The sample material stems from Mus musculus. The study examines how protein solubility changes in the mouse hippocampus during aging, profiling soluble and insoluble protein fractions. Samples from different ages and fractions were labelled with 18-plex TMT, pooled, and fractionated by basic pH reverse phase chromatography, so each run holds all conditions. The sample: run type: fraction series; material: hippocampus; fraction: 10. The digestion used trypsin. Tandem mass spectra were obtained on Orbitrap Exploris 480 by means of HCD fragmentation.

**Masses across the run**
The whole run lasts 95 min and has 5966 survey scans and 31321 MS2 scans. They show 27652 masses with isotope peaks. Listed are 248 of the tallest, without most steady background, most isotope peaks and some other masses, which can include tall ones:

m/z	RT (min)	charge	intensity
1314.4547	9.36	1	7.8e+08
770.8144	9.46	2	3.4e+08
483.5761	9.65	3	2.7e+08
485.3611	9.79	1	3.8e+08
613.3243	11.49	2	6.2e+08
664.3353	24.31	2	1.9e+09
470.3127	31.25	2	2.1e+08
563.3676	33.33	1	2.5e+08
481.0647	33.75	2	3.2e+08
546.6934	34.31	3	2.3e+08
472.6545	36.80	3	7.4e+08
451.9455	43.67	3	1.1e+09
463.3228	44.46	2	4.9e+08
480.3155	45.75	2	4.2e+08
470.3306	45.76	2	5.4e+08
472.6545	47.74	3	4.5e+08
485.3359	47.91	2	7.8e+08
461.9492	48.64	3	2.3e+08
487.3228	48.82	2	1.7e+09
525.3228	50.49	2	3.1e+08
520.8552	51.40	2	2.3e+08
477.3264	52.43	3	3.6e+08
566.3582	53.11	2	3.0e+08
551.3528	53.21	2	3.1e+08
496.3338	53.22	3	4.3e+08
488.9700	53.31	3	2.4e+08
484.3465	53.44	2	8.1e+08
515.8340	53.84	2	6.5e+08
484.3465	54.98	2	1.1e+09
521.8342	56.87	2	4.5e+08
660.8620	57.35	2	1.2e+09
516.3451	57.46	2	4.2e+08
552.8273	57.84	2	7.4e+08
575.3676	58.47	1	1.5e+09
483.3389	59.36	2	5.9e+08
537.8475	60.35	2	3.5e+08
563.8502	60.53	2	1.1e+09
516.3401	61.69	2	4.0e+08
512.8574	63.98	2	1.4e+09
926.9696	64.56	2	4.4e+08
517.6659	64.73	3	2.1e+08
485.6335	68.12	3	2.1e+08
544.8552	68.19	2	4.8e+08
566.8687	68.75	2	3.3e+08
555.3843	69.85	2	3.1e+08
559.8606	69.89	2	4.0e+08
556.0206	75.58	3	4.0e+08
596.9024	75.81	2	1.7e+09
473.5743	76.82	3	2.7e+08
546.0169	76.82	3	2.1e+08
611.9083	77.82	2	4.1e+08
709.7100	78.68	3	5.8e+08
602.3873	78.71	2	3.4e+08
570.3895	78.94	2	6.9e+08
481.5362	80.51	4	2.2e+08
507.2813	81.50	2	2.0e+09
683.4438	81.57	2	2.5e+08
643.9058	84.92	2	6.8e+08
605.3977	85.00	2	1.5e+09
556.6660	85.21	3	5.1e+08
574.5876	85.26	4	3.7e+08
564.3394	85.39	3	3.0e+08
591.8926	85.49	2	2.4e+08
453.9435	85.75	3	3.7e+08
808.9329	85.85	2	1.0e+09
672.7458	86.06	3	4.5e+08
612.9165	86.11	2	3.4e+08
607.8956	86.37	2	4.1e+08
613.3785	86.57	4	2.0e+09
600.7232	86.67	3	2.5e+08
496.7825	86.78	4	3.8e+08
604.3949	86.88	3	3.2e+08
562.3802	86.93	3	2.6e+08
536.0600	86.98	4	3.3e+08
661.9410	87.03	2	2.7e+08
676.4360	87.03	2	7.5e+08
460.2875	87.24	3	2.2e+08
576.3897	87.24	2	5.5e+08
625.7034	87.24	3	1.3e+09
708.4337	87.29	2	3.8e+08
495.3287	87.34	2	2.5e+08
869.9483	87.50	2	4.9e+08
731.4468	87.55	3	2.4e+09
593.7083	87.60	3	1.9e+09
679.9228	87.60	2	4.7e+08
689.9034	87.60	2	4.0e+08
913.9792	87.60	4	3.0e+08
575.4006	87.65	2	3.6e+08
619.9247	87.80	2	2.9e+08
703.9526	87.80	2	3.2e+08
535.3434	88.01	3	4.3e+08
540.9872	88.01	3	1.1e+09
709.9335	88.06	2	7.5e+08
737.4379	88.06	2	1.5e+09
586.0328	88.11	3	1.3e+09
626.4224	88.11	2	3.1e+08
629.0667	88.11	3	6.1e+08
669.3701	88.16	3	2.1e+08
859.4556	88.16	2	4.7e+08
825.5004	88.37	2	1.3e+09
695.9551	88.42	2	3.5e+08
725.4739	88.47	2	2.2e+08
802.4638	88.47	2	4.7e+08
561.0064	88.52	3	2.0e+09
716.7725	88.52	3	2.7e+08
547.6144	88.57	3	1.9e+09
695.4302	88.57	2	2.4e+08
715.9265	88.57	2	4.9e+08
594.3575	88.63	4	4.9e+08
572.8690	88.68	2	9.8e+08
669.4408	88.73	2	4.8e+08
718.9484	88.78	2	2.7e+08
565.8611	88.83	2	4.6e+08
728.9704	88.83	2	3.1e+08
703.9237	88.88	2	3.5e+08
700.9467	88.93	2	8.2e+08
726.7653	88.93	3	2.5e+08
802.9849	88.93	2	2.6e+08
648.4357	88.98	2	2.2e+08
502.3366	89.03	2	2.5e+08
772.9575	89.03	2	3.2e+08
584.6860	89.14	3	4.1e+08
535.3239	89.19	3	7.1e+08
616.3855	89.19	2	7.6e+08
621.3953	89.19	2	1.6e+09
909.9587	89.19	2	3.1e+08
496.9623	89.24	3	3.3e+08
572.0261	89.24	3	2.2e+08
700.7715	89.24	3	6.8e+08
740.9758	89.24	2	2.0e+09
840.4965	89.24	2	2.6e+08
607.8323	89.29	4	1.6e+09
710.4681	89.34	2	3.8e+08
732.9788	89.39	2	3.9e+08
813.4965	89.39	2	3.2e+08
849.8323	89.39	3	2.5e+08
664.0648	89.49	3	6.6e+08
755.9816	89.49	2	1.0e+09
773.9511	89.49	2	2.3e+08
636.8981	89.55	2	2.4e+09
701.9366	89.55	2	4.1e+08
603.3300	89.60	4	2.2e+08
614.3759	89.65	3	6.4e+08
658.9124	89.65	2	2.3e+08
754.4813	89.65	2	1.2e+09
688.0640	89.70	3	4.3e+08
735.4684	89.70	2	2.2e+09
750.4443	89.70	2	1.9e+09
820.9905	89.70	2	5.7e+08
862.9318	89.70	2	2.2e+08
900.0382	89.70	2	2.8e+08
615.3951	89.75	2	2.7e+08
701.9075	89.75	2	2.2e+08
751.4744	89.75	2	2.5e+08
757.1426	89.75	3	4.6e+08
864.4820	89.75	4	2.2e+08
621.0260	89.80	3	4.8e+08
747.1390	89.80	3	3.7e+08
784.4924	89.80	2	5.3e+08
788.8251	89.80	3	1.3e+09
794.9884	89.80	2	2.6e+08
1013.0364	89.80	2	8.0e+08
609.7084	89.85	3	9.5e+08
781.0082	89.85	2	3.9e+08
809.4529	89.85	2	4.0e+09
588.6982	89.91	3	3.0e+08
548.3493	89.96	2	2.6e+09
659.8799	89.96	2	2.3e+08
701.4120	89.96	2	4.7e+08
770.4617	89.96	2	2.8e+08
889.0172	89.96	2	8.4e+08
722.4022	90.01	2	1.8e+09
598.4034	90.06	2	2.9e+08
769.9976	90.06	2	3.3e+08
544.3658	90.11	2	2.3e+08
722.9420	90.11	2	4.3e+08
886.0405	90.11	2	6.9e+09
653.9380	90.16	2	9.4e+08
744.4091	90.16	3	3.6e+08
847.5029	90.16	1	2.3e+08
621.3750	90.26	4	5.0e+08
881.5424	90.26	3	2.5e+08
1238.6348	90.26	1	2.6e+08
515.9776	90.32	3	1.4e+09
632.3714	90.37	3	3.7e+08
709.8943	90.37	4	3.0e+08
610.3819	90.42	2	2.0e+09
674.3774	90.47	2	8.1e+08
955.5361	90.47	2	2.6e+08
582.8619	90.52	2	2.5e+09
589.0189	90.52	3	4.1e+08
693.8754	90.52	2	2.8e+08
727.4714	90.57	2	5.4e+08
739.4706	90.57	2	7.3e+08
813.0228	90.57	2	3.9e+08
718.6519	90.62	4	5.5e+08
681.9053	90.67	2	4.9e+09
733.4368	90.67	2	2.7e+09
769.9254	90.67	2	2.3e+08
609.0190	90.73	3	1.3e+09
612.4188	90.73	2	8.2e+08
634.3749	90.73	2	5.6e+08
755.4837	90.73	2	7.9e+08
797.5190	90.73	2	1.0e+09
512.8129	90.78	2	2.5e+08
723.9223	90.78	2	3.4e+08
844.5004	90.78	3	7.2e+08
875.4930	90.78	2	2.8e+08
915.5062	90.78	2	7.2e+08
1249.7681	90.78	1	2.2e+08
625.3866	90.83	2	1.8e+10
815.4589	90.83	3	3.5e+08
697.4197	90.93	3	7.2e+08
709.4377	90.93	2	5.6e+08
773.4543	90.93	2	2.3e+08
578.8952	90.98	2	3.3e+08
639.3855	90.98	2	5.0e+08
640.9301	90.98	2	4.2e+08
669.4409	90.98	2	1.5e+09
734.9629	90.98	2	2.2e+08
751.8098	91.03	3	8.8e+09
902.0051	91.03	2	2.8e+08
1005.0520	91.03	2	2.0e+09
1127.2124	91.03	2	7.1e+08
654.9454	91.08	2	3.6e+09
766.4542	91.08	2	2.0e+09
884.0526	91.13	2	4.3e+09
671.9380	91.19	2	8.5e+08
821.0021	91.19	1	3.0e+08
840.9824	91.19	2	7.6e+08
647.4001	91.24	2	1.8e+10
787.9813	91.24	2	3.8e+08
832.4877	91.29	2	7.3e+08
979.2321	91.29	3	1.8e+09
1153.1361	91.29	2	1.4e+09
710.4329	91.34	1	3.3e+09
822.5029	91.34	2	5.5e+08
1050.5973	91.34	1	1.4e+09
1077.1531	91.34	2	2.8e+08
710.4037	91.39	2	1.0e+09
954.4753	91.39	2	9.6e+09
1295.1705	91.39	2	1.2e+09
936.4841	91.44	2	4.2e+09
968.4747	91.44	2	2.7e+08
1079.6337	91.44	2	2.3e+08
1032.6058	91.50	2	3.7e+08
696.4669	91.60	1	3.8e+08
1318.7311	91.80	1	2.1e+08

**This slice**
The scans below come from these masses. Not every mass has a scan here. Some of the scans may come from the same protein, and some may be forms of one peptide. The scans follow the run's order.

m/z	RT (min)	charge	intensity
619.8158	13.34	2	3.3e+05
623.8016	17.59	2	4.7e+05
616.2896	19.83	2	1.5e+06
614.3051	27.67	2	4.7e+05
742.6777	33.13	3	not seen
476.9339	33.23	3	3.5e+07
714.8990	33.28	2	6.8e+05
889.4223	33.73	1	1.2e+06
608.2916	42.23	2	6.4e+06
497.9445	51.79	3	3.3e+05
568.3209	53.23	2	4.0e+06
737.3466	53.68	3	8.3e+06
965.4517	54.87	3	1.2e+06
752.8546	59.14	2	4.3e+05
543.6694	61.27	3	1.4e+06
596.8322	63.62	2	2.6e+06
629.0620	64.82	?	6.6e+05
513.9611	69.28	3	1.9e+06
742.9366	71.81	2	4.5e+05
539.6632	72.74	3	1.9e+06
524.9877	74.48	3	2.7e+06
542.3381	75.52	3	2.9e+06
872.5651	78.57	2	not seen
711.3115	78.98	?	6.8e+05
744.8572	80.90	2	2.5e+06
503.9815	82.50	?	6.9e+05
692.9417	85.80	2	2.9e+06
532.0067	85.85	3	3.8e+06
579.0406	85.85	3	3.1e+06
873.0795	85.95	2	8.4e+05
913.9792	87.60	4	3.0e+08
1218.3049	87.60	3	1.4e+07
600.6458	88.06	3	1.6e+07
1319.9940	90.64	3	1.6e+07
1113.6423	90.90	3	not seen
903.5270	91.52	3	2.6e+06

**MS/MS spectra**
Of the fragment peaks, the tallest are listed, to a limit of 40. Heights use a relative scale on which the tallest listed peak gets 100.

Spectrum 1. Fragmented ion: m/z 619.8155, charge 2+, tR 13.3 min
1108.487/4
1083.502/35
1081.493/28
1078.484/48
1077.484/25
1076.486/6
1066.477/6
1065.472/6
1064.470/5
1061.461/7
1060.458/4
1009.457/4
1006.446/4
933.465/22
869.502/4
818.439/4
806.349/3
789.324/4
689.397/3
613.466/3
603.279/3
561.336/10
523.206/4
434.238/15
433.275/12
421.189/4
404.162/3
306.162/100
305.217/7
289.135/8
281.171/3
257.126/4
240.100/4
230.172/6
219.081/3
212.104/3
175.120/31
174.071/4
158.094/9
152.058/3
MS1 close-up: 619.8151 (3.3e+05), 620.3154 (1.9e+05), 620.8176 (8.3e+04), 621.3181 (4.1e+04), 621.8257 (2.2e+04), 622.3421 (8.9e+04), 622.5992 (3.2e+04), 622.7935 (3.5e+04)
What each peak is: [(175.120, "y1"), (306.162, "y2"), (421.189, "y3"), (806.349, "y6"), (433.275, "b1"), (561.336, "b2"), (689.397, "b3"), (818.439, "b4"), (933.465, "b5"), (158.094, "y1-NH3"), (289.135, "y2-NH3"), (404.162, "y3-NH3"), (789.324, "y6-NH3"), (257.126, "int QQ"), (305.217, "cleaved tag")]
Putative peptide: [+304.2071]-QQQEDMR, high
Source protein: Protein PALS1 (Pals1, Q9JLB2)

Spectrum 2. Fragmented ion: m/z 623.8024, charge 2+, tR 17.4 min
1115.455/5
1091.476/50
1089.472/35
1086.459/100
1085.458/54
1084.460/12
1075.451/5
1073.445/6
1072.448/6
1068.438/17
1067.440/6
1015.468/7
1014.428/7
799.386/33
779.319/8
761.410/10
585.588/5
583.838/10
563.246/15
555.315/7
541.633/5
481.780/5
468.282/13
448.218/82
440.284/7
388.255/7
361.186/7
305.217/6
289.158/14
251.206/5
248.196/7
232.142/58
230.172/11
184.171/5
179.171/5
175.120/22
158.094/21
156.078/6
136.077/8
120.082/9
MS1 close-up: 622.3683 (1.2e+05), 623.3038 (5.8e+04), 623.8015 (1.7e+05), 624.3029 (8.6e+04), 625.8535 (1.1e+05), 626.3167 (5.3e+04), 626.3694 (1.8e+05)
What each peak is: [(175.120, "y1"), (232.142, "y2"), (361.186, "y3"), (448.218, "y4"), (563.246, "y5"), (779.319, "y7"), (468.282, "b1"), (555.315, "b2"), (799.386, "b4"), (1015.468, "b6"), (158.094, "y1-NH3"), (440.284, "a1"), (136.077, "immonium Y"), (305.217, "cleaved tag")]
Putative peptide: [+304.2071]-YSEDSEGR, high
Source protein: Inward rectifier potassium channel 16 (Kcnj16, Q9Z307)

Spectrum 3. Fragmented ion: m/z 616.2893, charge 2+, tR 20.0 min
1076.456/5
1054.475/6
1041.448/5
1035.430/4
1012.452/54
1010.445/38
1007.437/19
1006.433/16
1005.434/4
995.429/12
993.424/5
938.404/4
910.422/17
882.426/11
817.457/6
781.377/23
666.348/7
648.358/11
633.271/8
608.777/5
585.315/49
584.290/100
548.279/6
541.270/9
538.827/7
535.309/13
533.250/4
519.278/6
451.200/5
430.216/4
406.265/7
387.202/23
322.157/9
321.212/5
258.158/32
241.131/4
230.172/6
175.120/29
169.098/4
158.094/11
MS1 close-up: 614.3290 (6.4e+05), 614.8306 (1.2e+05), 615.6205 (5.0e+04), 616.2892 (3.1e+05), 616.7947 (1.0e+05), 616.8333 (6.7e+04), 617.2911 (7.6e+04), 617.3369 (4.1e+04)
What each peak is: [(175.120, "y1"), (322.157, "y2"), (451.200, "y3"), (406.265, "b1"), (535.309, "b2"), (666.348, "b3"), (781.377, "b4"), (910.422, "b5"), (158.094, "y1-NH3"), (258.158, "y2-CH4SO"), (387.202, "y3-CH4SO"), (633.271, "y5-CH4SO"), (882.426, "a5"), (584.290, "precursor-CH4SO²⁺")]
Putative peptide: [+304.2071]-TEMDEM[+15.9949]R, high
Source protein: Microtubule cross-linking factor 3 (Mtcl3, Q6NZL0)

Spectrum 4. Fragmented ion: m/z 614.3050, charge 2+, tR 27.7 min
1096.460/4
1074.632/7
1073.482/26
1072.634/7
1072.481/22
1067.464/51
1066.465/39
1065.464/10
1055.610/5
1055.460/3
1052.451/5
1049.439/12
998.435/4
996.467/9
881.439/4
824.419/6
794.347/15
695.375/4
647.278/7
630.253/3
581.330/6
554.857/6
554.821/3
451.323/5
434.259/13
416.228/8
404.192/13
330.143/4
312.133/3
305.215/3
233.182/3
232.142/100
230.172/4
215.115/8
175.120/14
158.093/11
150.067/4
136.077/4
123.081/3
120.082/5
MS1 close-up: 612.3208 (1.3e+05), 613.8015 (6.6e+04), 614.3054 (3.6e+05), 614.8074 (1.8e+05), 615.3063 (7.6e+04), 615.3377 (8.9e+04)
What each peak is: [(175.120, "y1"), (232.142, "y2"), (404.192, "y4"), (647.278, "y6"), (794.347, "y7"), (434.259, "b1"), (581.330, "b2"), (695.375, "b3"), (824.419, "b4"), (881.439, "b5"), (996.467, "b6"), (158.093, "y1-NH3"), (215.115, "y2-NH3"), (330.143, "y3-NH3"), (630.253, "y6-NH3"), (120.082, "immonium F"), (305.215, "cleaved tag")]
Putative peptide: [+304.2071]-EFNEGDGR, high
Source protein: pre-mRNA 3' end processing protein WDR33 (Wdr33, Q8K4P0)

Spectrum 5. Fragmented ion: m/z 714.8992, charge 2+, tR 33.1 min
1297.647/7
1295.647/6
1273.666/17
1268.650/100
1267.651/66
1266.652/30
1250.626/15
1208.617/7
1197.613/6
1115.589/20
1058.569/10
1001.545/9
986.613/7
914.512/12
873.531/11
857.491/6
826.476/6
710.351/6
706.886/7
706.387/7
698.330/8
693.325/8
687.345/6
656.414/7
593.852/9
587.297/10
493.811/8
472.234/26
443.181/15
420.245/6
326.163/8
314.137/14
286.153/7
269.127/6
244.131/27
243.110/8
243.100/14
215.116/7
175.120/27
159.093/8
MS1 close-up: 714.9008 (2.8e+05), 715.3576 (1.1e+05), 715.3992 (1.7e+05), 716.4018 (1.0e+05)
What each peak is: [(175.120, "y1"), (873.531, "y4"), (986.613, "y5"), (493.811, "y5²⁺"), (593.852, "y7²⁺"), (243.100, "b2"), (314.137, "b3"), (443.181, "b4"), (693.325, "b6"), (286.153, "y2-H2O"), (706.387, "precursor-NH3²⁺"), (706.886, "precursor-NH3²⁺ iso1")]
Putative peptide: [+42.0106]-AEAELHK[+304.2071]ER, high
Source protein: Paralemmin-2 (Pakap, Q3UZT2)

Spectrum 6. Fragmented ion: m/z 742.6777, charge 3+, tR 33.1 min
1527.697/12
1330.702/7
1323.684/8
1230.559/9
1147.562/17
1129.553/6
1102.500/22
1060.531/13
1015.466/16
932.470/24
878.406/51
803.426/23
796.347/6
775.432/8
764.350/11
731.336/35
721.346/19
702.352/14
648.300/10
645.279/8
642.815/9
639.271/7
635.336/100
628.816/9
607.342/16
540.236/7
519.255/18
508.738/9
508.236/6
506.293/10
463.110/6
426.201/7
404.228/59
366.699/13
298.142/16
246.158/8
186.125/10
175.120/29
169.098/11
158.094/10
What each peak is: [(175.120, "y1"), (246.158, "y2"), (404.228, "y4"), (519.255, "y5"), (648.300, "y6"), (540.236, "y9²⁺"), (796.347, "y14²⁺"), (506.293, "b3"), (635.336, "b4"), (803.426, "b6"), (932.470, "b7"), (1060.531, "b8"), (1147.562, "b9"), (642.815, "b10²⁺"), (158.094, "y1-NH3"), (731.336, "y7-CH4SO"), (878.406, "y8-CH4SO"), (1015.466, "y9-CH4SO"), (508.236, "y9-CH4SO²⁺"), (1102.500, "y10-CH4SO"), (1230.559, "y11-CH4SO"), (639.271, "y11-NH3²⁺"), (1527.697, "y14-CH4SO"), (764.350, "y14-CH4SO²⁺"), (1129.553, "b9-H2O"), (607.342, "a4"), (775.432, "a6"), (721.346, "precursor-CH4SO³⁺"), (169.098, "int PA"), (298.142, "int EPA"), (426.201, "int PAEQ")]
Putative peptide: [+304.2071]-GSGEPAEQSHFM[+15.9949]EDGTAR, high
Source protein: Caskin-1 (Caskin1, Q6P9K8)

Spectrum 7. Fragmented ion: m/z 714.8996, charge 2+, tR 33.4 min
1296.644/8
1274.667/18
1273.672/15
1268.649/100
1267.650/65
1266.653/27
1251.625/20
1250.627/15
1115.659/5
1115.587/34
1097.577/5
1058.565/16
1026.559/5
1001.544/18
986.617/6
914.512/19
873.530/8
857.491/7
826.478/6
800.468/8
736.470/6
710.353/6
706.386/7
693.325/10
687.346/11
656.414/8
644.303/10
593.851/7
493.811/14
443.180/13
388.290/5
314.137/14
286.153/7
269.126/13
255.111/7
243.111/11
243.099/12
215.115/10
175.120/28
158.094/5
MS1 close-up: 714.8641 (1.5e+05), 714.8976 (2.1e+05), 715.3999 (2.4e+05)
The same precursor as scan 5 and at about the same time. The peaks in common include that scan's b3, b4, b6, y1, y4, y5, y5²⁺ and y7²⁺.
What each peak is: [(175.120, "y1"), (736.470, "y3"), (873.530, "y4"), (986.617, "y5"), (493.811, "y5²⁺"), (1115.659, "y6"), (593.851, "y7²⁺"), (243.099, "b2"), (314.137, "b3"), (443.180, "b4"), (693.325, "b6"), (158.094, "y1-NH3"), (286.153, "y2-H2O"), (706.386, "precursor-NH3²⁺")]
Putative peptide: [+42.0106]-AEAELHK[+304.2071]ER, high
Source protein: Paralemmin-2 (Pakap, Q3UZT2)

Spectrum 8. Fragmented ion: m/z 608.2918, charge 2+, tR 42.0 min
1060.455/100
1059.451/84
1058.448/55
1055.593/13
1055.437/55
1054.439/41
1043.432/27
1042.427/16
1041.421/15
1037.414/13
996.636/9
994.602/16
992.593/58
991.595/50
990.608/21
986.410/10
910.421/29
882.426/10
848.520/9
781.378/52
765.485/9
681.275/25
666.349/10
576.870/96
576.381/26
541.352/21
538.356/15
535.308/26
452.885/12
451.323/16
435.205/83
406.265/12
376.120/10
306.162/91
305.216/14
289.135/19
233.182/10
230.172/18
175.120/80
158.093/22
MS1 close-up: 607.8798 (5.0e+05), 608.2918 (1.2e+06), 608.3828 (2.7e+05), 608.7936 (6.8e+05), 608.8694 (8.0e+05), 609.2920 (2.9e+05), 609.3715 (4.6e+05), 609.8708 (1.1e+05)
Relative to scan 3, this peptide measures about 16.00 Da lighter. Recurring here: scan 3's b1, b2, b3, b4, b5 and y1. Shifted by that mass: that scan's y2 to 306.162, y3 to 435.205.
What each peak is: [(175.120, "y1"), (306.162, "y2"), (435.205, "y3"), (681.275, "y5"), (406.265, "b1"), (535.308, "b2"), (666.349, "b3"), (781.378, "b4"), (910.421, "b5"), (158.093, "y1-NH3"), (289.135, "y2-NH3"), (882.426, "a5"), (376.120, "int EMD"), (305.216, "cleaved tag")]
Putative peptide: [+304.2071]-TEMDEMR, high
Source protein: Microtubule cross-linking factor 3 (Mtcl3, Q6NZL0)

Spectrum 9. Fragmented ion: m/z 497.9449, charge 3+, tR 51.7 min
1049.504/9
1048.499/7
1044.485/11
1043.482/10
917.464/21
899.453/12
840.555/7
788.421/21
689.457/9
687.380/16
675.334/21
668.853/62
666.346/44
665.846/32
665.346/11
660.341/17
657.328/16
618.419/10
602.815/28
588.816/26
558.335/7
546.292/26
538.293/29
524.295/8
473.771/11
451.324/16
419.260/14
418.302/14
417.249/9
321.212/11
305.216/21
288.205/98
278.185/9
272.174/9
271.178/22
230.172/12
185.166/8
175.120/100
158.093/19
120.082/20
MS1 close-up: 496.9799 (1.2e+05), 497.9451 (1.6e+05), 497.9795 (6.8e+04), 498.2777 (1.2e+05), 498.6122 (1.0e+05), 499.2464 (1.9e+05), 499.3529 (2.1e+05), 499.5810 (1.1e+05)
What each peak is: [(175.120, "y1"), (288.205, "y2"), (417.249, "y3"), (546.292, "y4"), (675.334, "y5"), (788.421, "y6"), (917.464, "y7"), (419.260, "b1"), (473.771, "b5²⁺"), (538.293, "b6²⁺"), (602.815, "b7²⁺"), (158.093, "y1-NH3"), (271.178, "y2-NH3"), (657.328, "y5-H2O"), (899.453, "y7-H2O"), (558.335, "b2-NH3"), (687.380, "b3-NH3"), (305.216, "cleaved tag")]
Putative peptide: [+304.2071]-NRELEEELR, high
Source protein: C-Jun-amino-terminal kinase-interacting protein 4 (Spag9, Q58A65)

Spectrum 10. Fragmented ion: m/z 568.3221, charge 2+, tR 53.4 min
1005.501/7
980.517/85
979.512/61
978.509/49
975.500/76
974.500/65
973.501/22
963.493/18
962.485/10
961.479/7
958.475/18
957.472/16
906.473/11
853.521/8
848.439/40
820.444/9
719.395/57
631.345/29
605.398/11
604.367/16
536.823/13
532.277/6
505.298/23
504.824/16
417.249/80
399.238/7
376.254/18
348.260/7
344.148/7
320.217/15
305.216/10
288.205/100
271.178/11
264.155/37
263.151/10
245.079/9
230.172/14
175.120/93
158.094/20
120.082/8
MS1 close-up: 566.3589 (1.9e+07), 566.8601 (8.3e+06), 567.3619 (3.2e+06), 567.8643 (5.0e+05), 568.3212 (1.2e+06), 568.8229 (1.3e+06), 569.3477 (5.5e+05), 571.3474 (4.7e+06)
What each peak is: [(175.120, "y1"), (288.205, "y2"), (417.249, "y3"), (532.277, "y4"), (631.345, "y5"), (376.254, "b1"), (505.298, "b2"), (604.367, "b3"), (719.395, "b4"), (848.439, "b5"), (158.094, "y1-NH3"), (271.178, "y2-NH3"), (399.238, "y3-H2O"), (348.260, "a1"), (820.444, "a5"), (245.079, "int DE"), (344.148, "int EVD"), (305.216, "cleaved tag")]
Putative peptide: [+304.2071]-AEVDELR, high
Source protein: E3 ubiquitin-protein ligase BRE1B (Rnf40, Q3U319)

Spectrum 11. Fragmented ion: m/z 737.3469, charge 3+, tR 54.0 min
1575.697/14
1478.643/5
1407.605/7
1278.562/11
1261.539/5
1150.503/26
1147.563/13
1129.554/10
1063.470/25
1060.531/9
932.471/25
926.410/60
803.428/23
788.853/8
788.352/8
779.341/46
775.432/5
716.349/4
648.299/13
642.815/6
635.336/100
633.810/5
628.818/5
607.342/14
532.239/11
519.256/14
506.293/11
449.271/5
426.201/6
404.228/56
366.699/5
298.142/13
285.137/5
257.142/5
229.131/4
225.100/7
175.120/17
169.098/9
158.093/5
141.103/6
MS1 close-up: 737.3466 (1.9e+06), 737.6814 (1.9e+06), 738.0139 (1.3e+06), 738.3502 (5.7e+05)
Relative to scan 6, this peptide measures about 15.99 Da lighter. The peaks in common include that scan's b7, b8, b9, b10²⁺, y1, y4, y5 and y6. Moved by the same mass, divided by the ion's charge: scan 6's y9²⁺ to 532.239, y14²⁺ to 788.352.
What each peak is: [(175.120, "y1"), (404.228, "y4"), (519.256, "y5"), (648.299, "y6"), (779.341, "y7"), (926.410, "y8"), (1063.470, "y9"), (532.239, "y9²⁺"), (1150.503, "y10"), (1278.562, "y11"), (1407.605, "y12"), (1478.643, "y13"), (1575.697, "y14"), (788.352, "y14²⁺"), (449.271, "b2"), (506.293, "b3"), (635.336, "b4"), (803.428, "b6"), (932.471, "b7"), (1060.531, "b8"), (1147.563, "b9"), (642.815, "b10²⁺"), (716.349, "b11²⁺"), (158.093, "y1-NH3"), (229.131, "y2-NH3"), (1261.539, "y11-NH3"), (1129.554, "b9-H2O"), (633.810, "b10-H2O²⁺"), (607.342, "a4"), (775.432, "a6"), (141.103, "int PA-CO"), (169.098, "int PA"), (225.100, "int SH"), (257.142, "int HF-CO"), (285.137, "int HF"), (298.142, "int EPA"), (426.201, "int PAEQ"), (788.853, "y14²⁺ iso1")]
Putative peptide: [+304.2071]-GSGEPAEQSHFMEDGTAR, high
Source protein: Caskin-1 (Caskin1, Q6P9K8)

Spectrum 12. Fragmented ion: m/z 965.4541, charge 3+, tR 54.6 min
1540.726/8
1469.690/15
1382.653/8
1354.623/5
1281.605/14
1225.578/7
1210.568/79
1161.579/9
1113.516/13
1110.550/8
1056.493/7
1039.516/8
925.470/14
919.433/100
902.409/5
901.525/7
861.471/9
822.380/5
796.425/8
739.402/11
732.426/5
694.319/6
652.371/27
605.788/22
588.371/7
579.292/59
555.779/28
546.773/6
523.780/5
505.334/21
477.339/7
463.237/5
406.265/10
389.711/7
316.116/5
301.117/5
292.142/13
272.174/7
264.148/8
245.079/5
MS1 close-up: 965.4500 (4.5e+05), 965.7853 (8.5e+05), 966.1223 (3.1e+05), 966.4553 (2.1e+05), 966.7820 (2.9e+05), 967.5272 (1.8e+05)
What each peak is: [(272.174, "y2"), (579.292, "y5"), (694.319, "y6"), (822.380, "y7"), (919.433, "y8"), (1056.493, "y9"), (1113.516, "y10"), (1210.568, "y11"), (605.788, "y11²⁺"), (1281.605, "y12"), (1382.653, "y13"), (1469.690, "y14"), (1540.726, "y15"), (406.265, "b1"), (505.334, "b2"), (652.371, "b3"), (739.402, "b4"), (796.425, "b5"), (925.470, "b6"), (1039.516, "b7"), (1110.550, "b8"), (1225.578, "b9"), (1354.623, "b10"), (902.409, "y8-NH3"), (588.371, "b3-CH4SO"), (732.426, "b5-CH4SO"), (861.471, "b6-CH4SO"), (1161.579, "b9-CH4SO"), (477.339, "a2"), (245.079, "int DE"), (292.142, "int PGH"), (301.117, "int GEN"), (316.116, "int ADE")]
Putative peptide: [+304.2071]-TVM[+15.9949]SGENADEASTAPGHPQDGSYPR, high
Source protein: Potassium voltage-gated channel subfamily A member 1 (Kcna1, P16388)

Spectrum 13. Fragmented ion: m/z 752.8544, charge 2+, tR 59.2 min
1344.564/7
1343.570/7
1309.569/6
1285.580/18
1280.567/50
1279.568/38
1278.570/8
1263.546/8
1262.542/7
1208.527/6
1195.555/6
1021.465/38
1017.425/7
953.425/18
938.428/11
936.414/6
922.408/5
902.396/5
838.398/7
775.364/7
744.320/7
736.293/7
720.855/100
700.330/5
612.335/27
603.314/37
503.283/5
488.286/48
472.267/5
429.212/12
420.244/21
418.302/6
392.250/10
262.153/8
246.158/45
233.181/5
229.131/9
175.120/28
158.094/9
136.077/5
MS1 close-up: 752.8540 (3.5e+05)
What each peak is: [(175.120, "y1"), (246.158, "y2"), (488.286, "y4"), (603.314, "y5"), (775.364, "y7"), (938.428, "y8"), (420.244, "b1"), (902.396, "b5"), (1017.425, "b6"), (158.094, "y1-NH3"), (229.131, "y2-NH3"), (700.330, "y6-H2O"), (1021.465, "y9-CH4SO"), (503.283, "b2-CH4SO"), (838.398, "b5-CH4SO"), (953.425, "b6-CH4SO"), (1195.555, "b8-CH4SO"), (392.250, "a1"), (720.855, "precursor-CH4SO²⁺"), (136.077, "immonium Y")]
Putative peptide: [+304.2071]-DM[+15.9949]YGDDLEAR, high
Source protein: SNW domain-containing protein 1 (Snw1, Q9CSN1)

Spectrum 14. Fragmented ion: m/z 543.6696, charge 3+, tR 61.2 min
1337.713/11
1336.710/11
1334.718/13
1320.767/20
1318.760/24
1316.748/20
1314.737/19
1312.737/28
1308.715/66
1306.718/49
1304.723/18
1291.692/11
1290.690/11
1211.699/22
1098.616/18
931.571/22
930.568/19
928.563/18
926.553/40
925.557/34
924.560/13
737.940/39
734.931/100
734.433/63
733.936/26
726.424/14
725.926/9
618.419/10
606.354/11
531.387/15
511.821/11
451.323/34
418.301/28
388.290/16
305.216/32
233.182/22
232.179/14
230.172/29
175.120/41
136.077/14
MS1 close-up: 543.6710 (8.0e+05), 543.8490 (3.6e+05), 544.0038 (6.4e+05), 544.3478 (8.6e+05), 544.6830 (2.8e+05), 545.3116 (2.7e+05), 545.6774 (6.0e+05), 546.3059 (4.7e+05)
What each peak is: [(175.120, "y1"), (1098.616, "y7"), (1211.699, "y8"), (606.354, "y8²⁺"), (418.301, "b1"), (531.387, "b2"), (618.419, "b3"), (305.216, "cleaved tag")]
Putative peptide: [+304.2071]-LLSSSETK[+304.2071]R, high
Source protein: Metastasis-associated protein MTA1 (Mta1, Q8K4B0)

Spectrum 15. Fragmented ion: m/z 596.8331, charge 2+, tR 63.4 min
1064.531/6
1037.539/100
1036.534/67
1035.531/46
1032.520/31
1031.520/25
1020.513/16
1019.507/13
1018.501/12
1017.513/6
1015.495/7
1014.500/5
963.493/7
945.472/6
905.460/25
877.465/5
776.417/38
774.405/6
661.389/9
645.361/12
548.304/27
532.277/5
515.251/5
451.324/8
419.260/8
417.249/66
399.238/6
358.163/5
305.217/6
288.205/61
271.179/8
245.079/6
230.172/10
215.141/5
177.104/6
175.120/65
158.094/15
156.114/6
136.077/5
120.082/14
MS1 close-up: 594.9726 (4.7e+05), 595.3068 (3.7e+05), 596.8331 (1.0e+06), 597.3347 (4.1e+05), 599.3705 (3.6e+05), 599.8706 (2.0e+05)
What each peak is: [(175.120, "y1"), (288.205, "y2"), (417.249, "y3"), (532.277, "y4"), (645.361, "y5"), (774.405, "y6"), (419.260, "b1"), (548.304, "b2"), (661.389, "b3"), (776.417, "b4"), (905.460, "b5"), (158.094, "y1-NH3"), (271.179, "y2-NH3"), (399.238, "y3-H2O"), (515.251, "y4-NH3"), (877.465, "a5"), (245.079, "int DE"), (358.163, "int EID"), (305.217, "cleaved tag")]
Putative peptide: [+304.2071]-NEIDELR, high
Source protein: Microtubule cross-linking factor 3 (Mtcl3, Q6NZL0)

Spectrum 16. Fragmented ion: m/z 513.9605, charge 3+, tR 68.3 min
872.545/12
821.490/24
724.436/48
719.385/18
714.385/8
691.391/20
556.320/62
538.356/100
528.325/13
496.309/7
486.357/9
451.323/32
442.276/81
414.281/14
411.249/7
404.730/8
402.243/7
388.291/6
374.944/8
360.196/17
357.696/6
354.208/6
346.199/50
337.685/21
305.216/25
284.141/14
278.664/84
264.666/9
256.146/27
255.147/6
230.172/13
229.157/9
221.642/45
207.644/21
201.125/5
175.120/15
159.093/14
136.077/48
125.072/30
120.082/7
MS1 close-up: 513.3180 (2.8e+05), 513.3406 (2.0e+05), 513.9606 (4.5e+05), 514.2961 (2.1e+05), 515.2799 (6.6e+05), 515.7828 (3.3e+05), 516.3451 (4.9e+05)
What each peak is: [(451.323, "y1"), (538.356, "y2"), (724.436, "y3"), (821.490, "y4"), (411.249, "y4²⁺"), (442.276, "b1"), (221.642, "b1²⁺"), (556.320, "b2"), (278.664, "b2²⁺"), (719.385, "b3"), (360.196, "b3²⁺"), (354.208, "y3-NH3²⁺"), (402.243, "y4-H2O²⁺"), (414.281, "a1"), (528.325, "a2"), (691.391, "a3"), (256.146, "int PW-CO"), (284.141, "int PW"), (136.077, "immonium Y"), (159.093, "immonium W"), (305.216, "cleaved tag")]
Putative peptide: [+304.2071]-HNYPWSK[+304.2071], high
Source protein: Protein FAM91A1 (Fam91a1, Q3UVG3)

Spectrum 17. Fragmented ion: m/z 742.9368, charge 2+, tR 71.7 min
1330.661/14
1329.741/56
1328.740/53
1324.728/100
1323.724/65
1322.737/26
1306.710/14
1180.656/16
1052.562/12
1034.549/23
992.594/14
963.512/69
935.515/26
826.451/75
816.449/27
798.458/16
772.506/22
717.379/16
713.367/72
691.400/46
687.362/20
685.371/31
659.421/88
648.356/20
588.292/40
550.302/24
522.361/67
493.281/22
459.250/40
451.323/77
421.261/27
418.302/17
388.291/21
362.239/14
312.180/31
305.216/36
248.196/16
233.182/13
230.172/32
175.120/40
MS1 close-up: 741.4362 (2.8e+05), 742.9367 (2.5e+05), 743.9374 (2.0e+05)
What each peak is: [(451.323, "y1"), (522.361, "y2"), (659.421, "y3"), (772.506, "y4"), (992.594, "y6"), (362.239, "b1"), (493.281, "b2"), (550.302, "b3"), (713.367, "b4"), (826.451, "b5"), (963.512, "b6"), (1034.549, "b7"), (685.371, "a4"), (798.458, "a5"), (935.515, "a6"), (305.216, "cleaved tag")]
Putative peptide: [+304.2071]-GMGYLHAK[+304.2071], high
Source protein: Kinase suppressor of Ras 1 (Ksr1, Q61097) (or a close relative)

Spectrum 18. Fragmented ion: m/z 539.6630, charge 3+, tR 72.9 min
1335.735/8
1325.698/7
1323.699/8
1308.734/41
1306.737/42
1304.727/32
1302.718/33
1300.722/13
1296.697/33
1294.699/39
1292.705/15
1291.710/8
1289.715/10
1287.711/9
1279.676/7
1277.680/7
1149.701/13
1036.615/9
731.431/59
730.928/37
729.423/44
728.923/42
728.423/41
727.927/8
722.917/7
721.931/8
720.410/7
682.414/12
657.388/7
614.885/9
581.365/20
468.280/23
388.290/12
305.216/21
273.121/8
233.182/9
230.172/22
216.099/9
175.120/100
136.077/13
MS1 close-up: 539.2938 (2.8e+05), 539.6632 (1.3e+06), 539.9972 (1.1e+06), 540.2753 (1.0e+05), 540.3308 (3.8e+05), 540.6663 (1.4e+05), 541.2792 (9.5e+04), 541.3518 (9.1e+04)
What each peak is: [(175.120, "y1"), (1036.615, "y6"), (1149.701, "y7"), (468.280, "b1"), (581.365, "b2"), (682.414, "b3"), (614.885, "b5²⁺"), (721.931, "b7²⁺"), (273.121, "y2-NH3"), (136.077, "immonium Y"), (305.216, "cleaved tag")]
Putative peptide: [+304.2071]-YLTNK[+304.2071]VDR, high
Source protein: Phosphoribosylformylglycinamidine synthase (Pfas, Q5SUR0)

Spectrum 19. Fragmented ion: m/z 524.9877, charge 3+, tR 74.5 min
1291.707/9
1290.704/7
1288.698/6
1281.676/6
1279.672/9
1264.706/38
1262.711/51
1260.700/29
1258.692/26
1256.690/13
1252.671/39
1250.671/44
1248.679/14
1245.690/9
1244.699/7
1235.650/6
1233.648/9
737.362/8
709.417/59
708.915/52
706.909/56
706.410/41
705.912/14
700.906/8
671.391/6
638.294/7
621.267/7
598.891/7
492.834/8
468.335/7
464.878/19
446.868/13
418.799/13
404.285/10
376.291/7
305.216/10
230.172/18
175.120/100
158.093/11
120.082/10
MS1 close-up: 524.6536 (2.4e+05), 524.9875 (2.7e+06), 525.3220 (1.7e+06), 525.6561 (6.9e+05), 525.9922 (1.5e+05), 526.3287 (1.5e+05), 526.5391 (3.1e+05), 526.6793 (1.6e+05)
What each peak is: [(175.120, "y1"), (638.294, "y5"), (737.362, "y6"), (404.285, "b1"), (418.799, "b2²⁺"), (468.335, "b3²⁺"), (598.891, "b5²⁺"), (158.093, "y1-NH3"), (621.267, "y5-NH3"), (376.291, "a1"), (120.082, "immonium F"), (305.216, "cleaved tag")]
Putative peptide: [+304.2071]-VK[+304.2071]VNFSDR, high
Source protein: Fermitin family homolog 2 (Fermt2, Q8CIB5)

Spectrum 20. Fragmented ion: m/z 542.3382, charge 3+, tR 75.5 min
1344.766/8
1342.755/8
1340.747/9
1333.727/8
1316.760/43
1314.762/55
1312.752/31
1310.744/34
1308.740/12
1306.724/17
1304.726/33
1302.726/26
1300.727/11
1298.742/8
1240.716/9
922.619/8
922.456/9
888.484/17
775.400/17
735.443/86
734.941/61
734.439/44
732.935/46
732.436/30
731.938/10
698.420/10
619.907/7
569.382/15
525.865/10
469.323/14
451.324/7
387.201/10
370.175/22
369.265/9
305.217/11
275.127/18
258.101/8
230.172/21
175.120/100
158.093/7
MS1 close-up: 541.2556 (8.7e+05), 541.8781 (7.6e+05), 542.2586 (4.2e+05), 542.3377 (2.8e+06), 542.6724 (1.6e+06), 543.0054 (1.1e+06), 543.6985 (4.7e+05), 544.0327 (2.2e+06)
What each peak is: [(175.120, "y1"), (387.201, "y3"), (775.400, "y7"), (888.484, "y8"), (369.265, "b1²⁺"), (469.323, "b3²⁺"), (525.865, "b4²⁺"), (569.382, "b5²⁺"), (619.907, "b6²⁺"), (158.093, "y1-NH3"), (370.175, "y3-NH3"), (305.217, "cleaved tag")]
Putative peptide: [+304.2071]-K[+304.2071]LSISTPDR, high
Source protein: DIS3-like exonuclease 2 (Dis3l2, Q8CI75)

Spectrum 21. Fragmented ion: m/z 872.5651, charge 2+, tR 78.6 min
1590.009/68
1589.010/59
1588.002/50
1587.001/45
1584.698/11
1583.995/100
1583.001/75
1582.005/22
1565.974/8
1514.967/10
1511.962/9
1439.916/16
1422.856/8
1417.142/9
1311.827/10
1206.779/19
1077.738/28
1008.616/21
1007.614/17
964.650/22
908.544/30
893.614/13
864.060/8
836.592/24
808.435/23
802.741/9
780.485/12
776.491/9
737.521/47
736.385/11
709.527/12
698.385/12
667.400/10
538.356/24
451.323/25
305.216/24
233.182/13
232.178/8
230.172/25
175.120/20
What each peak is: [(451.323, "y1"), (538.356, "y2"), (667.400, "y3"), (780.485, "y4"), (908.544, "y6"), (1007.614, "y7"), (737.521, "b1"), (836.592, "b2"), (893.614, "b3"), (964.650, "b4"), (1077.738, "b5"), (1206.779, "b6"), (709.527, "a1"), (864.060, "precursor-NH3²⁺"), (305.216, "cleaved tag"), (1008.616, "y7 iso1")]
Putative peptide: [+304.2071]-K[+304.2071]VGALESK[+304.2071], high
Source protein: Nuclear distribution protein nudE homolog 1 (Nde1, Q9CZA6) (or a close relative)

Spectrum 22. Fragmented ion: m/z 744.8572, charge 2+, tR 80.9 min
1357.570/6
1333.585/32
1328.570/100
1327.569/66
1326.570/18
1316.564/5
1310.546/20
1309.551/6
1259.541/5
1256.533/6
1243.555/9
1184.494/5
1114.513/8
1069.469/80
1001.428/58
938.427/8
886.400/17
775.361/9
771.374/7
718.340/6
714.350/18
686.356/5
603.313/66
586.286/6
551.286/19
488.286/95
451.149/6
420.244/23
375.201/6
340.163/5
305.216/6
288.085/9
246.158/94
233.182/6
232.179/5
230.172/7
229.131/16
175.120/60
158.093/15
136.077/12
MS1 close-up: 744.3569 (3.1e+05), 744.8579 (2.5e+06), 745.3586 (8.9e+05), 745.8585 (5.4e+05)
Compared with scan 13, this peptide measures about 15.99 Da lighter. Shared peaks include scan 13's b1, y1, y2, y4, y5, y7 and y8. Shifted by that mass: that scan's b5 to 886.400, b6 to 1001.428.
What each peak is: [(175.120, "y1"), (246.158, "y2"), (375.201, "y3"), (488.286, "y4"), (603.313, "y5"), (718.340, "y6"), (775.361, "y7"), (938.427, "y8"), (1069.469, "y9"), (420.244, "b1"), (551.286, "b2"), (714.350, "b3"), (771.374, "b4"), (886.400, "b5"), (1001.428, "b6"), (1114.513, "b7"), (1243.555, "b8"), (158.093, "y1-NH3"), (229.131, "y2-NH3"), (586.286, "y5-NH3"), (686.356, "a3"), (288.085, "int GDD"), (451.149, "int YGDD"), (136.077, "immonium Y"), (305.216, "cleaved tag")]
Putative peptide: [+304.2071]-DMYGDDLEAR, high
Source protein: SNW domain-containing protein 1 (Snw1, Q9CSN1)

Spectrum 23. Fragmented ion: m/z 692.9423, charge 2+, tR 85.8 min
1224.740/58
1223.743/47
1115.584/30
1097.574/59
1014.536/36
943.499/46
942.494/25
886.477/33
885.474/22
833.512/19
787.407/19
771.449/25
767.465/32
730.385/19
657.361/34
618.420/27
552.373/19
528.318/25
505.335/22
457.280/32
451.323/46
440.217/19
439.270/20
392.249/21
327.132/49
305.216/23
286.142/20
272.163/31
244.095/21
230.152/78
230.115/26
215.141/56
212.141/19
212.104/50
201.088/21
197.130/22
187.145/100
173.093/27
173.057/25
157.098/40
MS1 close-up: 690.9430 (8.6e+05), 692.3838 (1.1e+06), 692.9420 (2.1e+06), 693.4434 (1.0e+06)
What each peak is: [(451.323, "y1"), (552.373, "y2"), (767.465, "y4"), (392.249, "b1"), (505.335, "b2"), (618.420, "b3"), (833.512, "b5"), (305.216, "cleaved tag")]
Putative peptide: [+304.2071]-SILSQTK[+304.2071], fairly high
Source protein: Tyrosine-protein phosphatase non-receptor type 13 (Ptpn13, Q64512)

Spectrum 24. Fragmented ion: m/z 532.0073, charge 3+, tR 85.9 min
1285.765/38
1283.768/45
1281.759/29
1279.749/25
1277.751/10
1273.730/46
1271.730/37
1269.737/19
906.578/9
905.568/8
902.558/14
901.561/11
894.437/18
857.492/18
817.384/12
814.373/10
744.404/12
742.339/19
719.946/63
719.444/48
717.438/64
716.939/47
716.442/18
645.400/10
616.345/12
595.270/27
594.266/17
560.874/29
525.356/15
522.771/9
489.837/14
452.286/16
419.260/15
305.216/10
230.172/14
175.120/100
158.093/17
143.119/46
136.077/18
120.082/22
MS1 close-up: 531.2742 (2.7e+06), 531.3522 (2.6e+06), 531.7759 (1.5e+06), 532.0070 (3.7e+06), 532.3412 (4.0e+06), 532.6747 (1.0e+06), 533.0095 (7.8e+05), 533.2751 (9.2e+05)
What each peak is: [(175.120, "y1"), (616.345, "y6"), (744.404, "y7"), (857.492, "y8"), (489.837, "b3²⁺"), (525.356, "b4²⁺"), (560.874, "b5²⁺"), (158.093, "y1-NH3"), (305.216, "cleaved tag")]
Putative peptide: [+304.2071]-K[+304.2071]LQAALADR, high
Source protein: Disintegrin and metalloproteinase domain-containing protein 15 (Adam15, O88839)

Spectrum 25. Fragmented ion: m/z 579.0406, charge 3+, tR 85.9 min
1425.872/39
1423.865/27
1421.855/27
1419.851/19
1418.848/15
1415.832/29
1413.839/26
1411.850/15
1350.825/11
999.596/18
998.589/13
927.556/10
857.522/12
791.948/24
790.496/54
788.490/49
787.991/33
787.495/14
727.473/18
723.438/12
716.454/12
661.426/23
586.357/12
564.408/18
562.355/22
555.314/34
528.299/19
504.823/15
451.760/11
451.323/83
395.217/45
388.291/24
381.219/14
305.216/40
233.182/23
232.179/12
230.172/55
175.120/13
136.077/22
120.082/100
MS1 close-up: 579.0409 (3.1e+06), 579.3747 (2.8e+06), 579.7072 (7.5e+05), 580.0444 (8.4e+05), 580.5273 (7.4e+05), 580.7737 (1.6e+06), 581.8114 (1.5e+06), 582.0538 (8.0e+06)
What each peak is: [(451.323, "y1"), (564.408, "y2"), (727.473, "y3"), (927.556, "y5"), (998.589, "y6"), (504.823, "b4²⁺"), (586.357, "b5²⁺"), (136.077, "immonium Y"), (305.216, "cleaved tag")]
Putative peptide: [+304.2071]-K[+304.2071]AAEYLK[+304.2071], fairly high; alternatively [+304.2071]-AK[+304.2071]EAYLK[+304.2071], very low
The evidence is split between these peptides.
Source protein: Sorting nexin-15 (Snx15, Q91WE1)

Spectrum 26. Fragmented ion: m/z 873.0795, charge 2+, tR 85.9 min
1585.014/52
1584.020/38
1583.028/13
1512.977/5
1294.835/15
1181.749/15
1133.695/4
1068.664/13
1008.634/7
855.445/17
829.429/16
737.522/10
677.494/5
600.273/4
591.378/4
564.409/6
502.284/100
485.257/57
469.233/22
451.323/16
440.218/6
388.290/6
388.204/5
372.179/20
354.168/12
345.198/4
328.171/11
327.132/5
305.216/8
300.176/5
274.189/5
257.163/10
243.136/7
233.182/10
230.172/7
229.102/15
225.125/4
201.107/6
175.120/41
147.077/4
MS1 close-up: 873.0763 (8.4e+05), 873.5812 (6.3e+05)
What each peak is: [(451.323, "y1"), (564.409, "y2"), (677.494, "y3"), (1008.634, "y6"), (737.522, "b1"), (1068.664, "b4"), (1181.749, "b5"), (591.378, "b5²⁺"), (1294.835, "b6"), (305.216, "cleaved tag")]
Putative peptide: [+304.2071]-K[+304.2071]TTELIK[+304.2071], medium; alternatively [+304.2071]-K[+304.2071]TTEILK[+304.2071], very low
These differ only by I and L, which have the same mass.
Source protein: 1-phosphatidylinositol 4,5-bisphosphate phosphodiesterase beta-1 (Plcb1, Q9Z1B3) (or a close relative)

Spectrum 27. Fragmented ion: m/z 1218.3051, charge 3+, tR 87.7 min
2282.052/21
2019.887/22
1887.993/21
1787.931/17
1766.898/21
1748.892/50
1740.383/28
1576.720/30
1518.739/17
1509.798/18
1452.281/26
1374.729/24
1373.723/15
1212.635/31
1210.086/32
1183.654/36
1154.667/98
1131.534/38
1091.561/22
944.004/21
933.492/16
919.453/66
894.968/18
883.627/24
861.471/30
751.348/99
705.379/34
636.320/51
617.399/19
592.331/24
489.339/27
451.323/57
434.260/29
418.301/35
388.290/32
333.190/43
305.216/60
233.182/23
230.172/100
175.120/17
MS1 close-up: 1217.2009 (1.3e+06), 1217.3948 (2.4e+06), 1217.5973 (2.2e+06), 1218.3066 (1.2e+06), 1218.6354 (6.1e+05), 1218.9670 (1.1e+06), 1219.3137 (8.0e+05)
What each peak is: [(451.323, "y1"), (883.627, "y2"), (1787.931, "y10"), (944.004, "y11²⁺"), (434.260, "b1"), (636.320, "b3"), (751.348, "b4"), (1183.654, "b5"), (592.331, "b5²⁺"), (705.379, "b7²⁺"), (1766.898, "b10"), (933.492, "b11²⁺"), (1748.892, "b10-H2O"), (1212.635, "precursor-NH3³⁺"), (305.216, "cleaved tag")]
Putative peptide: [+304.2071]-ESDDK[+304.2071]PEIEDVGSDEEEEEK[+304.2071]K[+304.2071], fairly high
Source protein: Heat shock protein HSP 90-alpha (Hsp90aa1, P07901)

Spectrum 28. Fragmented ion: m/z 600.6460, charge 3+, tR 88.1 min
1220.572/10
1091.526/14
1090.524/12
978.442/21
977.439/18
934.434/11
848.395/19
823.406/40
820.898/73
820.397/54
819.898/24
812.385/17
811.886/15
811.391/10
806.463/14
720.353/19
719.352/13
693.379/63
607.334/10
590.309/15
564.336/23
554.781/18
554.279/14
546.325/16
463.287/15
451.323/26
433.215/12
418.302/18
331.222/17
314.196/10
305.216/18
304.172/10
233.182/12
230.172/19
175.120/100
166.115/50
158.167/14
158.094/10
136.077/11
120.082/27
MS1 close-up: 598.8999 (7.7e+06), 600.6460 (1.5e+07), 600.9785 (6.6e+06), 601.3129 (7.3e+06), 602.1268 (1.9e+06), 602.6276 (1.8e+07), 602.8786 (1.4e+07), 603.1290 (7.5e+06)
What each peak is: [(175.120, "y1"), (331.222, "y2"), (166.115, "y2²⁺"), (607.334, "y4"), (304.172, "y4²⁺"), (433.215, "y6²⁺"), (554.279, "y8²⁺"), (463.287, "b2"), (564.336, "b3"), (693.379, "b4"), (806.463, "b5"), (158.094, "y1-NH3"), (314.196, "y2-NH3"), (590.309, "y4-NH3"), (719.352, "y5-NH3"), (848.395, "y6-NH3"), (977.439, "y7-NH3"), (1090.524, "y8-NH3"), (546.325, "b3-H2O"), (120.082, "immonium F"), (305.216, "cleaved tag"), (554.781, "y8²⁺ iso1"), (978.442, "y7-NH3 iso1"), (1091.526, "y8-NH3 iso1")]
Putative peptide: [+304.2071]-GTTELEEEFERR, high
Source protein: Serine/threonine-protein kinase LMTK1 (Aatk, Q80YE4)

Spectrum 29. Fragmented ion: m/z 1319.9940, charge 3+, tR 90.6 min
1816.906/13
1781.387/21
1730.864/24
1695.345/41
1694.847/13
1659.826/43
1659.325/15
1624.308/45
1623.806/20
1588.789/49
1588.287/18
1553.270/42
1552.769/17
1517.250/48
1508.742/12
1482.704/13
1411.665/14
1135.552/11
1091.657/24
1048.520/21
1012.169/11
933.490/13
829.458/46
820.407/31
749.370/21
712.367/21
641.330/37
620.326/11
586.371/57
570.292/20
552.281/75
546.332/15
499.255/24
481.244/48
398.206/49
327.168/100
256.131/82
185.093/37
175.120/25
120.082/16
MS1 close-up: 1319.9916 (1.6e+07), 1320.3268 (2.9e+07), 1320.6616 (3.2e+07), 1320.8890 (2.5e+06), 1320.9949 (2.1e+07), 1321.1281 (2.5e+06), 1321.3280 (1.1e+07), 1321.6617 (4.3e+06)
What each peak is: [(175.120, "y1"), (586.371, "y5"), (829.458, "y7"), (1517.250, "y26²⁺"), (1552.769, "y27²⁺"), (1588.287, "y28²⁺"), (1623.806, "y29²⁺"), (1659.325, "y30²⁺"), (1694.847, "y31²⁺"), (185.093, "b2"), (256.131, "b3"), (327.168, "b4"), (398.206, "b5"), (499.255, "b6"), (570.292, "b7"), (641.330, "b8"), (712.367, "b9"), (1508.742, "y26-NH3²⁺"), (481.244, "b6-H2O"), (552.281, "b7-H2O"), (1553.270, "y27²⁺ iso1"), (1588.789, "y28²⁺ iso1"), (1624.308, "y29²⁺ iso1"), (1659.826, "y30²⁺ iso1"), (1695.345, "y31²⁺ iso1")]
Putative peptide: [+42.0106]-AAAAATAAAAAAPSGGGGGGEEERLEEK[+304.2071]SEDQDLQGLR, fairly high
Source protein: Isoform B of Methyl-CpG-binding protein 2 (Mecp2, Q9Z2D6-2) (or a close relative)

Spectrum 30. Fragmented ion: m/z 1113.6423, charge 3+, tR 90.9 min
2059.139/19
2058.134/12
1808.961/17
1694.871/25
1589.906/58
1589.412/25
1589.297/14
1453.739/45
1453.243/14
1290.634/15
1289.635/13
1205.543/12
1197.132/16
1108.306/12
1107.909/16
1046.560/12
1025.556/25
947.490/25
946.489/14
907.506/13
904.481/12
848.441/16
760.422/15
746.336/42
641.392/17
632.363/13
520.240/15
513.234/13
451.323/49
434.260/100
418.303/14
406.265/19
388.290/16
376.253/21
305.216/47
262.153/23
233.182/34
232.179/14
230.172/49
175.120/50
What each peak is: [(175.120, "y1"), (907.506, "y7"), (2058.134, "y14"), (376.253, "b1"), (641.392, "b7²⁺"), (305.216, "cleaved tag"), (2059.139, "y14 iso1")]
Putative peptide: [+304.2071]-ALSSEGK[+304.2071]PYVTK[+304.2071]EELYQNLTR, low
Source protein: Spectrin alpha chain, non-erythrocytic 1 (Sptan1, P16546), if the peptide is right

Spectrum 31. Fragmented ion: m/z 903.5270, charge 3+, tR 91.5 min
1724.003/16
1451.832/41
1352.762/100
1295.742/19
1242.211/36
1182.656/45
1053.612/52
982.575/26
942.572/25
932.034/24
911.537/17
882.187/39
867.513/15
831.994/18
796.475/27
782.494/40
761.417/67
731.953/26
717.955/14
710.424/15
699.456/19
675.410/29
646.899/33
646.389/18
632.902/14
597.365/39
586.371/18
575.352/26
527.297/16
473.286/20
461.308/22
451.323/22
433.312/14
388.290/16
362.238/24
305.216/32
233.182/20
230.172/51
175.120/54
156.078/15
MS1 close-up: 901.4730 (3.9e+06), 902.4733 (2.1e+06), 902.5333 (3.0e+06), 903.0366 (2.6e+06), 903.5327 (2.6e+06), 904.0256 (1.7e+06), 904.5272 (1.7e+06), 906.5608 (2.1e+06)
What each peak is: [(175.120, "y1"), (473.286, "y4"), (586.371, "y5"), (699.456, "y6"), (362.238, "b1"), (461.308, "b2"), (575.352, "b3"), (646.389, "b4"), (761.417, "b5"), (597.365, "b6²⁺"), (646.899, "b7²⁺"), (675.410, "b8²⁺"), (731.953, "b9²⁺"), (796.475, "b10²⁺"), (831.994, "b11²⁺"), (867.513, "b12²⁺"), (932.034, "b13²⁺"), (782.494, "y7-CH4SO"), (911.537, "y8-CH4SO"), (982.575, "y9-CH4SO"), (1053.612, "y10-CH4SO"), (1182.656, "y11-CH4SO"), (1295.742, "y12-CH4SO"), (1352.762, "y13-CH4SO"), (1451.832, "y14-CH4SO"), (433.312, "a2"), (882.187, "precursor-CH4SO³⁺"), (305.216, "cleaved tag")]
Putative peptide: [+304.2071]-GVNADK[+304.2071]VGIEAAEM[+15.9949]LLANLR, fairly high
Source protein: RNA 3'-terminal phosphate cyclase (RtcA, Q9D7H3)

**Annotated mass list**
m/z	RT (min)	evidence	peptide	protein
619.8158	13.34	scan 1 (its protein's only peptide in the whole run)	[+304.2071]-QQQEDMR	Pals1 (rests on one peptide)
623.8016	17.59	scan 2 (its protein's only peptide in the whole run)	[+304.2071]-YSEDSEGR	Kcnj16 (rests on one peptide)
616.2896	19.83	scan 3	[+304.2071]-TEMDEM[+15.9949]R	Mtcl3
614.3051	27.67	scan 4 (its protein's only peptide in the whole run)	[+304.2071]-EFNEGDGR	Wdr33 (rests on one peptide)
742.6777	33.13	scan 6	[+304.2071]-GSGEPAEQSHFM[+15.9949]EDGTAR	Caskin1
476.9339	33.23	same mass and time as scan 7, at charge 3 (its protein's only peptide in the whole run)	[+42.0106]-AEAELHK[+304.2071]ER	Pakap (rests on one peptide)
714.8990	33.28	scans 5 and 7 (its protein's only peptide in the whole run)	[+42.0106]-AEAELHK[+304.2071]ER	Pakap (rests on one peptide)
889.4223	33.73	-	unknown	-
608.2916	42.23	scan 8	[+304.2071]-TEMDEMR	Mtcl3
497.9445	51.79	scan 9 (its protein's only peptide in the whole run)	[+304.2071]-NRELEEELR	Spag9 (rests on one peptide)
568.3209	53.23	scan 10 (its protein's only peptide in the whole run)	[+304.2071]-AEVDELR	Rnf40 (rests on one peptide)
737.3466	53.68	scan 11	[+304.2071]-GSGEPAEQSHFMEDGTAR	Caskin1
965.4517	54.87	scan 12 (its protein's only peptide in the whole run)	[+304.2071]-TVM[+15.9949]SGENADEASTAPGHPQDGSYPR	Kcna1 (rests on one peptide)
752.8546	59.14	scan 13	[+304.2071]-DM[+15.9949]YGDDLEAR	Snw1
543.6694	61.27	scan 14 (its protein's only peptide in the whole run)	[+304.2071]-LLSSSETK[+304.2071]R	Mta1 (rests on one peptide)
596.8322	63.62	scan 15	[+304.2071]-NEIDELR	Mtcl3
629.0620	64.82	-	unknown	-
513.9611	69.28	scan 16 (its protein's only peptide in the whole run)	[+304.2071]-HNYPWSK[+304.2071]	Fam91a1 (rests on one peptide)
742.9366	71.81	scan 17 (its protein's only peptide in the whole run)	[+304.2071]-GMGYLHAK[+304.2071]	Ksr1 (or a close relative) (rests on one peptide)
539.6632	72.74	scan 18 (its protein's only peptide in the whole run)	[+304.2071]-YLTNK[+304.2071]VDR	Pfas (rests on one peptide)
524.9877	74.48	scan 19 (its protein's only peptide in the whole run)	[+304.2071]-VK[+304.2071]VNFSDR	Fermt2 (rests on one peptide)
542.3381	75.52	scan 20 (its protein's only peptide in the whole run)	[+304.2071]-K[+304.2071]LSISTPDR	Dis3l2 (rests on one peptide)
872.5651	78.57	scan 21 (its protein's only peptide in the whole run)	[+304.2071]-K[+304.2071]VGALESK[+304.2071]	Nde1 (or a close relative) (rests on one peptide)
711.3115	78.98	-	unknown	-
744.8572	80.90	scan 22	[+304.2071]-DMYGDDLEAR	Snw1
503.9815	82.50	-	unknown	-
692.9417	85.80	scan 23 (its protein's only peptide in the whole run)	[+304.2071]-SILSQTK[+304.2071]	Ptpn13 (rests on one peptide)
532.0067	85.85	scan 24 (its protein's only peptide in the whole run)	[+304.2071]-K[+304.2071]LQAALADR	Adam15 (rests on one peptide)
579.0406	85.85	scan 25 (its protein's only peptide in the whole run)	[+304.2071]-K[+304.2071]AAEYLK[+304.2071]	Snx15 (rests on one peptide)
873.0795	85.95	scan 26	[+304.2071]-K[+304.2071]TTELIK[+304.2071] (I or L uncertain)	Plcb1 (or a close relative)
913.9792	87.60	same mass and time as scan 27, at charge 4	[+304.2071]-ESDDK[+304.2071]PEIEDVGSDEEEEEK[+304.2071]K[+304.2071]	Hsp90aa1
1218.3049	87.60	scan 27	[+304.2071]-ESDDK[+304.2071]PEIEDVGSDEEEEEK[+304.2071]K[+304.2071]	Hsp90aa1
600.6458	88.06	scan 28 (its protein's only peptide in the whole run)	[+304.2071]-GTTELEEEFERR	Aatk (rests on one peptide)
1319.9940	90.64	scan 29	[+42.0106]-AAAAATAAAAAAPSGGGGGGEEERLEEK[+304.2071]SEDQDLQGLR	Mecp2 (or a close relative)
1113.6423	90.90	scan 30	[+304.2071]-ALSSEGK[+304.2071]PYVTK[+304.2071]EELYQNLTR (uncertain)	Sptan1, if the peptide is right
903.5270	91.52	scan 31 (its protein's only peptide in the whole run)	[+304.2071]-GVNADK[+304.2071]VGIEAAEM[+15.9949]LLANLR	RtcA (rests on one peptide)

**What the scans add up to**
- Scans 3, 8 and 15: 2 peptides of Microtubule cross-linking factor 3 (Mtcl3, Q6NZL0). These scans cover residues 366-379 of its 945 residues.